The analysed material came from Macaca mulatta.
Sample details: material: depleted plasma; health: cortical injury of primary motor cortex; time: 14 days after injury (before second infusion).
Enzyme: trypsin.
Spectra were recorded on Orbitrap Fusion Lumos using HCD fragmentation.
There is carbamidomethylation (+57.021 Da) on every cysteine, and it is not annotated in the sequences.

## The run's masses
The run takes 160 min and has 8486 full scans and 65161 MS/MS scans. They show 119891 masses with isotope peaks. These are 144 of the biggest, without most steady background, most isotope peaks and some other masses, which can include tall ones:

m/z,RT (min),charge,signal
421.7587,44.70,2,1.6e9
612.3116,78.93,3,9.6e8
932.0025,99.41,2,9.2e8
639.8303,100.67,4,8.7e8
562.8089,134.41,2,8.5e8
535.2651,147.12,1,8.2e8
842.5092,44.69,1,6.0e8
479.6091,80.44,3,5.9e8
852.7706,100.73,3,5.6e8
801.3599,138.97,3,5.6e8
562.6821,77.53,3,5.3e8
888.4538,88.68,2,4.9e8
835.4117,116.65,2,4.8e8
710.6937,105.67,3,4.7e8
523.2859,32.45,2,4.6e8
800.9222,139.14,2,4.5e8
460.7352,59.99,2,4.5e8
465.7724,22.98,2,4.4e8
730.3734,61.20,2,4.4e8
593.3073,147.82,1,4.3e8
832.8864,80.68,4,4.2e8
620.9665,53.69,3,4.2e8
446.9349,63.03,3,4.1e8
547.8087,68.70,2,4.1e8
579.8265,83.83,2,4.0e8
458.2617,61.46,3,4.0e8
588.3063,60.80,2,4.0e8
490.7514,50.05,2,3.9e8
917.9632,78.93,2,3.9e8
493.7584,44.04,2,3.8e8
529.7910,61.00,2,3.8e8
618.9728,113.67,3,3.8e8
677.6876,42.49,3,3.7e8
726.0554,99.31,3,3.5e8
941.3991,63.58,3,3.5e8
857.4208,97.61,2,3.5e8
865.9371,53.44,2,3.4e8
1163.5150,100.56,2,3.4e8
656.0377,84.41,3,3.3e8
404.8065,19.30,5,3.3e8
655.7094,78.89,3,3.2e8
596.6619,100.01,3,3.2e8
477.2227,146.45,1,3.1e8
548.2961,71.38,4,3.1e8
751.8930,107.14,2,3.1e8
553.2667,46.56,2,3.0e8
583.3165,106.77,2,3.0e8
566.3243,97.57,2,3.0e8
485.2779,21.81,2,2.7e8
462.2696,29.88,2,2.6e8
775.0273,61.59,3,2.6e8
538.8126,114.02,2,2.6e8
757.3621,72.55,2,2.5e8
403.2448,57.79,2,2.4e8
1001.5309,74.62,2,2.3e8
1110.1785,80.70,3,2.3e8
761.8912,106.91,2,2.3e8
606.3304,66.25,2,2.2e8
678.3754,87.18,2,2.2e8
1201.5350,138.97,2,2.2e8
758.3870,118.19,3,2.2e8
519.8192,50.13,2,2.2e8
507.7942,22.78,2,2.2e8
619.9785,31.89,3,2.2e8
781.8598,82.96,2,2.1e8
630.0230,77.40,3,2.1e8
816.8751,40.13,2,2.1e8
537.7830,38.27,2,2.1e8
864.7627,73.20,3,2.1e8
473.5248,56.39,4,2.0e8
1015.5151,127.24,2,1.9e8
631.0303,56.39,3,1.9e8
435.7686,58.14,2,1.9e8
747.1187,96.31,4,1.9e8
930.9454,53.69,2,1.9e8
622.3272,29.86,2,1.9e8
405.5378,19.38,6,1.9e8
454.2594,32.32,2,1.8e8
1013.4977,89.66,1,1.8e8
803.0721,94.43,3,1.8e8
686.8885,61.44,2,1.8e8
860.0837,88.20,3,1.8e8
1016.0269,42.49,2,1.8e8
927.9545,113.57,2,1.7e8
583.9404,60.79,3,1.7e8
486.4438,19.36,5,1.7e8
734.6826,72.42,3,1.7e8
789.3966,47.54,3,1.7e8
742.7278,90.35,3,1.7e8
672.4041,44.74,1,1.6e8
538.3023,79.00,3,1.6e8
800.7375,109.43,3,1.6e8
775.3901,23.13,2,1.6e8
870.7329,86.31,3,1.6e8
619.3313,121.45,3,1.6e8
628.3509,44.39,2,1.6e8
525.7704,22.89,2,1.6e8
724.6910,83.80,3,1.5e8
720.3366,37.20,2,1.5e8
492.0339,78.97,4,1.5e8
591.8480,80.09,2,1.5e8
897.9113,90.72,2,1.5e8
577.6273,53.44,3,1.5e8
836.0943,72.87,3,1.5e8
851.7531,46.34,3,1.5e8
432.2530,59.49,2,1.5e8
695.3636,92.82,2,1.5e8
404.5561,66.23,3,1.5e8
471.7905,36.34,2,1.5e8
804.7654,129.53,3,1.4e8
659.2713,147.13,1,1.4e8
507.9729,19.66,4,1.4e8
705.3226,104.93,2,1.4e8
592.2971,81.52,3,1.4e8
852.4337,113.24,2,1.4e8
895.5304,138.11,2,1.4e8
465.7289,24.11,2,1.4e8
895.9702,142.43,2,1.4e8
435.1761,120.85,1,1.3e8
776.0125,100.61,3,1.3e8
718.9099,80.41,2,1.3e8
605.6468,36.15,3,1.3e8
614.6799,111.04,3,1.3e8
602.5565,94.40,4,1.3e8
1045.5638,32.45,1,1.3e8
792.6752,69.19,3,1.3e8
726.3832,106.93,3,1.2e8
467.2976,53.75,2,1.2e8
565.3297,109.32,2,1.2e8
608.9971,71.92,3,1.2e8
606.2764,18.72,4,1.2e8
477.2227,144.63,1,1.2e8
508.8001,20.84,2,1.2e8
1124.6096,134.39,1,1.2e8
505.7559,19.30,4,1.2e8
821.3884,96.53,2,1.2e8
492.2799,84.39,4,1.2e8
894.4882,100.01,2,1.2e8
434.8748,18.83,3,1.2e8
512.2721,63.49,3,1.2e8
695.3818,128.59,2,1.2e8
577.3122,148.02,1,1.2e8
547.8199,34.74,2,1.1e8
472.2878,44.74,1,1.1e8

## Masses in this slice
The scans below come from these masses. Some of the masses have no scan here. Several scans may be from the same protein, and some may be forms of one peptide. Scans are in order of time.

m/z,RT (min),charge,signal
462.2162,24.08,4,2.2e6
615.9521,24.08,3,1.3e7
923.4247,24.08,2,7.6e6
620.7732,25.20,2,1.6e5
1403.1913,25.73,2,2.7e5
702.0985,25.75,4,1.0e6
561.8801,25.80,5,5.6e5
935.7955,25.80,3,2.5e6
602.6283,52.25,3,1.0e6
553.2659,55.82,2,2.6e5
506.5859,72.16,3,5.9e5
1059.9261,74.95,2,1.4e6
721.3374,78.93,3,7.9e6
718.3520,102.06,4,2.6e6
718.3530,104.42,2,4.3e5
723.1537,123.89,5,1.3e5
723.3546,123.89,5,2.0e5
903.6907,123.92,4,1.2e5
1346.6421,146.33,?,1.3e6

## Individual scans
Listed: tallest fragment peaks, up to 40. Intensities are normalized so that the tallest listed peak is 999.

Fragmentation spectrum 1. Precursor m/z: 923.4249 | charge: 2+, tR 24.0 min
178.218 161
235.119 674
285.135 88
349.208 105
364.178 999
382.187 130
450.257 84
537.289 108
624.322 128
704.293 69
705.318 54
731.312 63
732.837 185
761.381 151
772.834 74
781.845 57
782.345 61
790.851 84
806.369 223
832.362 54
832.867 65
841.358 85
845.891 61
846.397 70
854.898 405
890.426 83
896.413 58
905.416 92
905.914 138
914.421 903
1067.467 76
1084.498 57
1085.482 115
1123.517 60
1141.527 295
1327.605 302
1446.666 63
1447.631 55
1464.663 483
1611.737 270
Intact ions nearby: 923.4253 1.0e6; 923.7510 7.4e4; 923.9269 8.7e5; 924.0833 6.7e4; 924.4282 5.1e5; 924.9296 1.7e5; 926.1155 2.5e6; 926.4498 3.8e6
Possible peptides:
- HPFHWGGHEHSSTTTK - very strong
Fragment matches: 364.18: b3-H2O, 914.42: precursor-H2O(2+), 235.12: b2, 1464.66: y13, 854.90: y15(2+), 1327.61: y12, 1141.53: y11, 1611.74: y14, 806.37: y14(2+), 732.84: y13(2+), 761.38: y7, 382.19: b3, 624.32: y6, 1085.48: b9, 537.29: y5, 349.21: y3, 285.14: int. FH, 450.26: y4, 790.85: b14-H2O(2+), 890.43: y8, 1067.47: b9-H2O, 846.40: y15-H2O(2+)+i, 1446.67: y13-H2O, 845.89: y15-H2O(2+), 1123.52: y11-H2O, 1084.50: y10, 1447.63: y13-NH3

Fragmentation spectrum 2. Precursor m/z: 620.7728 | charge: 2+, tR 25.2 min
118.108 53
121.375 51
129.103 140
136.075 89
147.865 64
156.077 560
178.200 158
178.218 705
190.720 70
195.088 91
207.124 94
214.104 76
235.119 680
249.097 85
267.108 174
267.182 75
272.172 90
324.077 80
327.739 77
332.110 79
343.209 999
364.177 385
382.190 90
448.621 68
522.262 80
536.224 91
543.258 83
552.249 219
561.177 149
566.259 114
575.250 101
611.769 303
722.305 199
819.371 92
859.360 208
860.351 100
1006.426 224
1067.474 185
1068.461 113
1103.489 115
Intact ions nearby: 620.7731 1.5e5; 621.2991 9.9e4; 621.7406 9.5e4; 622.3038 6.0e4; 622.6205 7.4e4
Compared with scan 1, the neutral mass is about 605.30 Da lighter. Shared peaks include that scan's b2 and b3. Moved by the same mass: scan 1's y7 to 156.08 (y1 here), y11 to 536.22 (y5 here), y12 to 722.31 (y6 here), y13 to 859.36 (y7 here), y14 to 1006.43 (y8 here).
Possible peptides:
- HPFHWGGHEH - very strong
Fragment matches: 235.12: b2, 156.08: y1, 364.18: b3-H2O, 611.77: precursor-H2O(2+), 1006.43: y8, 552.25: y9(2+), 859.36: y7, 722.31: y6, 1067.47: b9-H2O, 267.11: y2-H2O, 1103.49: y9, 207.12: a2, 819.37: b7, 195.09: int. GH, 536.22: y5, 382.19: b3

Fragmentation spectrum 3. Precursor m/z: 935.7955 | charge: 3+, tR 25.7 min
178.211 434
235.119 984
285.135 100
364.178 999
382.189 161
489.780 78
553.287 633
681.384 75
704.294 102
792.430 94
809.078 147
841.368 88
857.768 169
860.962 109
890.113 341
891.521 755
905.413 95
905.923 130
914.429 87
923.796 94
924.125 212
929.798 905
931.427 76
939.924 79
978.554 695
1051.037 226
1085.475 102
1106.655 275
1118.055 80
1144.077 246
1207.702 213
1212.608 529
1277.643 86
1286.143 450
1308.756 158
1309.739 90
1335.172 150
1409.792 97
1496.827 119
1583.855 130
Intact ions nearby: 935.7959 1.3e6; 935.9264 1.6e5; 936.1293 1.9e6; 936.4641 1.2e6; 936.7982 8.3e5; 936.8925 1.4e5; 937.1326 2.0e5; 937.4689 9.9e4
Compared with scan 1, this peptide measures about 959.53 Da heavier. Shared peaks include scan 1's b2, b3 and b9. Shifted by that mass, divided by the ion's charge: that scan's y3 to 1308.76 (y12 here), y4 to 1409.79 (y13 here), y5 to 1496.83 (y14 here), y6 to 1583.86 (y15 here), y13(2+) to 1212.61 (y22(2+) here).
Possible peptides:
- HPFHWGGHEHSSTTTKSPLKPHGSR - very strong
Fragment matches: 364.18: b3-H2O, 235.12: b2, 929.80: precursor-H2O(3+), 891.52: y8, 978.55: y9, 553.29: y5, 1212.61: y22(2+), 1286.14: y23(2+), 890.11: y24(3+), 1106.66: y10, 1144.08: y21(2+), 1051.04: y20(2+), 1207.70: y11, 857.77: y23(3+), 382.19: b3, 1308.76: y12, 905.92: b16-H2O(2+)+i, 1583.86: y15, 1496.83: y14, 860.96: y16(2+), 1085.48: b9, 285.14: int. FH, 1409.79: y13, 905.41: b16-H2O(2+), 792.43: y15(2+), 841.37: b15-H2O(2+), 914.43: b16(2+), 1118.06: b20-H2O(2+), 489.78: y9(2+), 681.38: y6

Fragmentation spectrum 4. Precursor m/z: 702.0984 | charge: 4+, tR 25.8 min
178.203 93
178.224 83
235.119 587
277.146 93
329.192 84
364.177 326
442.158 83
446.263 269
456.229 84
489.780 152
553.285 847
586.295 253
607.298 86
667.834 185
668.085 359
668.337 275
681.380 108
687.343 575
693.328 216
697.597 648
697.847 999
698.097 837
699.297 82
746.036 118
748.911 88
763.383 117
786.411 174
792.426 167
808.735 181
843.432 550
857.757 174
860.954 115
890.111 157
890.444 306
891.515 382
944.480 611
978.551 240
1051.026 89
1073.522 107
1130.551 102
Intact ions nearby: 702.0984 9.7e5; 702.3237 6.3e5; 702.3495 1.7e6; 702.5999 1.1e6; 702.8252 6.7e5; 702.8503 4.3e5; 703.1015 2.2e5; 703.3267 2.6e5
The same neutral mass as scan 3, at another charge and at about the same time. Recurring here: that scan's y8, y9, y9(2+), y15(2+), y16(2+), y20(2+), y23(3+) and y24(3+).
Possible peptides:
- HPFHWGGHEHSSTTTKSPLKPHGSR - very strong
Fragment matches: 697.85: precursor-NH3(4+), 553.29: y5, 698.10: precursor-NH3(4+)+i, 697.60: precursor-H2O(4+), 235.12: b2, 891.52: y8, 668.09: y24(4+)+i, 364.18: b3-H2O, 890.44: y24(3+)+i, 668.34: y24(4+)+2i, 446.26: y8(2+), 978.55: y9, 667.83: y24(4+), 808.74: y22(3+), 857.76: y23(3+), 792.43: y15(2+), 890.11: y24(3+), 489.78: y9(2+), 860.95: y16(2+), 681.38: y6, 277.15: y5(2+), 1051.03: y20(2+), 748.91: y14(2+), 456.23: y4

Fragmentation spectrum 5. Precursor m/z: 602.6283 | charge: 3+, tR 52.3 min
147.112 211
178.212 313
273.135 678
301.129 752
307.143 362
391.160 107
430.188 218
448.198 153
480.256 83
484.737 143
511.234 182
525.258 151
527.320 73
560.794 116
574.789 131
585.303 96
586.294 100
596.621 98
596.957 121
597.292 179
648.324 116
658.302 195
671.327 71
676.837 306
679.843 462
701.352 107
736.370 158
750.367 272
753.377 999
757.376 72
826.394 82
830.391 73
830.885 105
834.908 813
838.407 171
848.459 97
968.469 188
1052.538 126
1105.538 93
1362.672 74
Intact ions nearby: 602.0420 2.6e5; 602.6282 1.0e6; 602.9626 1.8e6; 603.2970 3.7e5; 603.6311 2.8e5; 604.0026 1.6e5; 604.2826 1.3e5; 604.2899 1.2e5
Possible peptides:
- HYFPRHPNVFGFCK - very strong
Fragment matches: 753.38: y12(2+), 834.91: y13(2+), 301.13: b2, 273.14: a2, 679.84: y11(2+), 307.14: y2, 676.84: b11(2+), 750.37: b12(2+), 430.19: b3-H2O, 147.11: y1, 658.30: y5, 968.47: y8, 511.23: y4, 597.29: precursor-NH3(3+)+i, 838.41: b6, 448.20: b3, 525.26: b8(2+), 484.74: y8(2+), 574.79: b9(2+), 596.96: precursor-NH3(3+), 648.32: b10(2+), 701.35: b5, 596.62: precursor-H2O(3+), 826.39: y13-NH3(2+), 830.39: b13(2+), 757.38: y6, 671.33: y11-NH3(2+)

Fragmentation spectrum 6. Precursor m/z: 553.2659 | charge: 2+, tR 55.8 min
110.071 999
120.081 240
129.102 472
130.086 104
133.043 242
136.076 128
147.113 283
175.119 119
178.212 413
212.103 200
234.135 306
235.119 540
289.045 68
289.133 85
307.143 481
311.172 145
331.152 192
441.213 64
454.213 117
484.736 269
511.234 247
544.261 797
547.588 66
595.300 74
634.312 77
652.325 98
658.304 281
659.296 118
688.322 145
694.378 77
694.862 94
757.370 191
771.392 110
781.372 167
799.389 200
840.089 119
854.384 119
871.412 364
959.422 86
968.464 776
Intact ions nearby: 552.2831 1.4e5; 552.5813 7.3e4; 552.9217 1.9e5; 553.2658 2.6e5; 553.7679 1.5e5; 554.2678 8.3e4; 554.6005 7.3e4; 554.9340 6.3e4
Compared with scan 5, the neutral mass is about 700.35 Da lighter. The peaks in common include that scan's y1, y2, y4, y5, y6, y8 and y8(2+).
Possible peptides:
- HPNVFGFCK - very strong
Fragment matches: 110.07: H immonium, 544.26: precursor-H2O(2+), 968.46: y8, 235.12: b2, 307.14: y2, 129.10: y1-H2O, 871.41: y7, 147.11: y1, 658.30: y5, 484.74: y8(2+), 511.23: y4, 133.04: C(cam) immonium, 120.08: F immonium, 212.10: int. PN, 799.39: b7, 331.15: b3-H2O, 757.37: y6, 781.37: b7-H2O, 311.17: int. PNV, 854.38: y7-NH3, 454.21: y3, 771.39: a7, 130.09: y1-NH3, 652.33: b6, 959.42: b8, 289.13: y2-H2O, 634.31: b6-H2O, 595.30: b5

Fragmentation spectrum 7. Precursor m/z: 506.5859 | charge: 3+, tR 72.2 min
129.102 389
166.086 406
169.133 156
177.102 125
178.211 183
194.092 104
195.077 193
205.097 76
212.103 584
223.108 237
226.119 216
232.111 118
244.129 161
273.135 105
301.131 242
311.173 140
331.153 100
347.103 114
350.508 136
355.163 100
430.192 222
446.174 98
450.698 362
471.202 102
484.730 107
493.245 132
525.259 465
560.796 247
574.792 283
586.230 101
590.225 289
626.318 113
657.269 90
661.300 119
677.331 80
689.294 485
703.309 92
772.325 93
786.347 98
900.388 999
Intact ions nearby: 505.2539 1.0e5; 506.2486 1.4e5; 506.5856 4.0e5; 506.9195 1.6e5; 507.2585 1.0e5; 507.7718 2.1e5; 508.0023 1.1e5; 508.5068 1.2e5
Compared with scan 5, this peptide measures about 288.13 Da lighter. Recurring here: scan 5's b2, b8(2+) and b9(2+). Moved by the same mass: scan 5's y4 to 223.11 (y2 here).
Possible peptides:
- HYFPRHPNVFGF - strong
Fragment matches: 525.26: b8(2+), 166.09: y1, 574.79: b9(2+), 301.13: b2, 223.11: y2, 430.19: b3-H2O, 311.17: int. PNV, 273.14: a2, 205.10: y2-H2O

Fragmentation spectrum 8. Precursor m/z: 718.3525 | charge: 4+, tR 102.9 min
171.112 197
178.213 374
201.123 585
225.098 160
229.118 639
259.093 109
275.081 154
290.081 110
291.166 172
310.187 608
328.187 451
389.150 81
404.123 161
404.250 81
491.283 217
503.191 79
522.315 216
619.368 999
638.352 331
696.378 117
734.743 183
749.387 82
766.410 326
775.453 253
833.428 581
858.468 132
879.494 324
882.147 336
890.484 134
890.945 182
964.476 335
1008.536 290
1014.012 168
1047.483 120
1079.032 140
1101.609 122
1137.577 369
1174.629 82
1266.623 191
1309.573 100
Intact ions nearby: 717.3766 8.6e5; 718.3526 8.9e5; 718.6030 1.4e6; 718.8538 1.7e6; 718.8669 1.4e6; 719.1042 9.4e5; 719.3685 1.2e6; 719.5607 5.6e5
Possible peptides:
- DLVINCEVFDPQEHGNIN[Deamidated]GVPPHLR - strong
Fragment matches: 619.37: y5, 229.12: b2, 310.19: y5(2+), 201.12: a2, 833.43: y15(2+), 328.19: b3, 964.48: y17(2+), 775.45: y7, 522.32: y4, 890.95: y16(2+), 1014.01: y18(2+), 404.12: int. NCE, 275.08: int. NC, 890.48: y8, 290.08: int. CE, 1174.63: y11, 389.15: int. CEV, 503.19: int. NCEV

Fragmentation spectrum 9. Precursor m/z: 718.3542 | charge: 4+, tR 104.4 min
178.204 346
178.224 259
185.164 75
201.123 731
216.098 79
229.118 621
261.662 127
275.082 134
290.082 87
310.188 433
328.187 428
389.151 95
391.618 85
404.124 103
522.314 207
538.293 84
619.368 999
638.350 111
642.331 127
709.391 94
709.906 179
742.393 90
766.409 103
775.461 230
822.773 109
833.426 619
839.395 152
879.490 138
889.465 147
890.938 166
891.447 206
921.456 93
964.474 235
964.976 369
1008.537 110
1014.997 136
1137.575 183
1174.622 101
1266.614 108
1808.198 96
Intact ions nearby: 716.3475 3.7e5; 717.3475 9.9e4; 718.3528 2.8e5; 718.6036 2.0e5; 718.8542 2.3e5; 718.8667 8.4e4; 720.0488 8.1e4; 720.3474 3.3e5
Same precursor as scan 8, but 2 min later. Shared peaks include scan 8's y4, y5, y5(2+), y7, y11, y15(2+), y16(2+) and y17(2+).
Possible peptides:
- DLVINCEVFDPQEHGNIN[Deamidated]GVPPHLR - moderate
- DLVINCEVFDPQEHGN[Deamidated]INGVPPHLR - very weak
Fragment matches (best match): 619.37: y5, 201.12: a2, 229.12: b2, 833.43: y15(2+), 310.19: y5(2+), 328.19: b3, 964.98: y17(2+)+i, 964.47: y17(2+), 775.46: y7, 522.31: y4, 891.45: y16(2+)+i, 890.94: y16(2+), 275.08: int. NC, 261.66: y4(2+), 404.12: int. NCE, 1174.62: y11, 389.15: int. CEV, 290.08: int. CE, 538.29: b5-NH3

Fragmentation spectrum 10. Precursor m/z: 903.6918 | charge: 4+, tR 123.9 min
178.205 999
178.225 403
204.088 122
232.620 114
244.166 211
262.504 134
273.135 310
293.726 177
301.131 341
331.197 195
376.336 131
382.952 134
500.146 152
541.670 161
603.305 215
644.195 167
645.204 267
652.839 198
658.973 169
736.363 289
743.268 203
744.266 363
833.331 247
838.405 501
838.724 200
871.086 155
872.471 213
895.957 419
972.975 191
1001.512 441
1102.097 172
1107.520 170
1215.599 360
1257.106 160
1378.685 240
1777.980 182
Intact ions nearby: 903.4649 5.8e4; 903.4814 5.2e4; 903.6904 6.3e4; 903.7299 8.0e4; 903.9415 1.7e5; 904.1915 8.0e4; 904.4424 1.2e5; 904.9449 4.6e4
Possible peptides:
- HYFPRHPNVFGFCKADLFYDVEALDLESPK - strong
Fragment matches: 838.41: b6, 1001.51: y9, 1215.60: y11, 301.13: b2, 273.14: a2, 1378.69: y12, 872.47: y8, 244.17: y2, 331.20: y3, 871.09: b21(3+)

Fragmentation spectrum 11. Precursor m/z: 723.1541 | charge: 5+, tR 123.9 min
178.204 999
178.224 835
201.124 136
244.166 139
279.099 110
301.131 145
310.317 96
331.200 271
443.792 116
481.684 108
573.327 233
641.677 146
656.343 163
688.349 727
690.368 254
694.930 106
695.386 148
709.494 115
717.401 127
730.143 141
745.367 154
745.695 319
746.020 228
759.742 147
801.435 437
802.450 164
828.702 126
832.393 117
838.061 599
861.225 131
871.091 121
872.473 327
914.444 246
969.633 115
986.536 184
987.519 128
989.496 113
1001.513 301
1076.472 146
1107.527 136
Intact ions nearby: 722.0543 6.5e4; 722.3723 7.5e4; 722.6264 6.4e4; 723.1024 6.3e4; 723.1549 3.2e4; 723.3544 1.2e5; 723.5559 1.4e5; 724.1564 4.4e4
Same neutral mass as scan 10, in a different charge state and at about the same time. Recurring here: that scan's b2, b21(3+), y2, y3, y8 and y9.
Possible peptides:
- HYFPRHPNVFGFCKADLFYDVEALDLESPK - strong
Fragment matches: 688.35: y6, 838.06: b20(3+), 801.44: y7, 872.47: y8, 745.70: b18(3+)+i, 1001.51: y9, 331.20: y3, 573.33: y5, 745.37: b18(3+), 301.13: b2, 244.17: y2, 871.09: b21(3+)

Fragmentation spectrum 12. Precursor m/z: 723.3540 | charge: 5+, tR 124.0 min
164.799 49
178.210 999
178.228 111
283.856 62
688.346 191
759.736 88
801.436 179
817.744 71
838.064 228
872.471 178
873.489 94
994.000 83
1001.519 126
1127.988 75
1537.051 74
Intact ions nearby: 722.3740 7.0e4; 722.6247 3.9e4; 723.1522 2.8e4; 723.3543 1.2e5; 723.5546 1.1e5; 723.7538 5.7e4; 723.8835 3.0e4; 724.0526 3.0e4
Possible peptides:
- HYFPRHPNVFGFCKADLFYDVEALDLESPK via the M+1 peak - weak
Fragment matches: 838.06: b20(3+), 688.35: y6, 801.44: y7, 872.47: y8, 1001.52: y9

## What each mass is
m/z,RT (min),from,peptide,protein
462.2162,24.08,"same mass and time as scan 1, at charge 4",HPFHWGGHEHSSTTTK,Histidine-rich glycoprotein (G7MJ28)
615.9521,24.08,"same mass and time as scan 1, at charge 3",HPFHWGGHEHSSTTTK,Histidine-rich glycoprotein (G7MJ28)
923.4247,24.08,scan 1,HPFHWGGHEHSSTTTK,Histidine-rich glycoprotein (G7MJ28)
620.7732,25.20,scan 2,HPFHWGGHEH,Histidine-rich glycoprotein (G7MJ28)
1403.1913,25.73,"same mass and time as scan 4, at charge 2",HPFHWGGHEHSSTTTKSPLKPHGSR,Histidine-rich glycoprotein (G7MJ28)
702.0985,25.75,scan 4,HPFHWGGHEHSSTTTKSPLKPHGSR,Histidine-rich glycoprotein (G7MJ28)
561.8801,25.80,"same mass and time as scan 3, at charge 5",HPFHWGGHEHSSTTTKSPLKPHGSR,Histidine-rich glycoprotein (G7MJ28)
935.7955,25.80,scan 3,HPFHWGGHEHSSTTTKSPLKPHGSR,Histidine-rich glycoprotein (G7MJ28)
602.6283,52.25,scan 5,HYFPRHPNVFGFCK,Histidine-rich glycoprotein (G7MJ28)
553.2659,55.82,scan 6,HPNVFGFCK,Histidine-rich glycoprotein (G7MJ28)
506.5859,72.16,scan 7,HYFPRHPNVFGF,Histidine-rich glycoprotein (G7MJ28)
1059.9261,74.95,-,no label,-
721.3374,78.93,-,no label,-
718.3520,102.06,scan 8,DLVINCEVFDPQEHGNIN[Deamidated]GVPPHLR,Histidine-rich glycoprotein (G7MJ28)
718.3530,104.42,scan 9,DLVINCEVFDPQEHGNIN[Deamidated]GVPPHLR (site uncertain),Histidine-rich glycoprotein (G7MJ28)
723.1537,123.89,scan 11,HYFPRHPNVFGFCKADLFYDVEALDLESPK,Histidine-rich glycoprotein (G7MJ28)
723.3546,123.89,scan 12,HYFPRHPNVFGFCKADLFYDVEALDLESPK via the M+1 peak (uncertain),"Histidine-rich glycoprotein (G7MJ28), if the peptide is right"
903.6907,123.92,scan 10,HYFPRHPNVFGFCKADLFYDVEALDLESPK,Histidine-rich glycoprotein (G7MJ28)
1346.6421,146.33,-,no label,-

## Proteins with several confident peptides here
- Scans 1, 2, 3, 4, 5, 6, 7, 8, 9, 10 and 11: 8 peptides of Histidine-rich glycoprotein (EGK_11809, G7MJ28). These scans cover residues 206-285 of its 520 residues. Scan 12 may belong here too.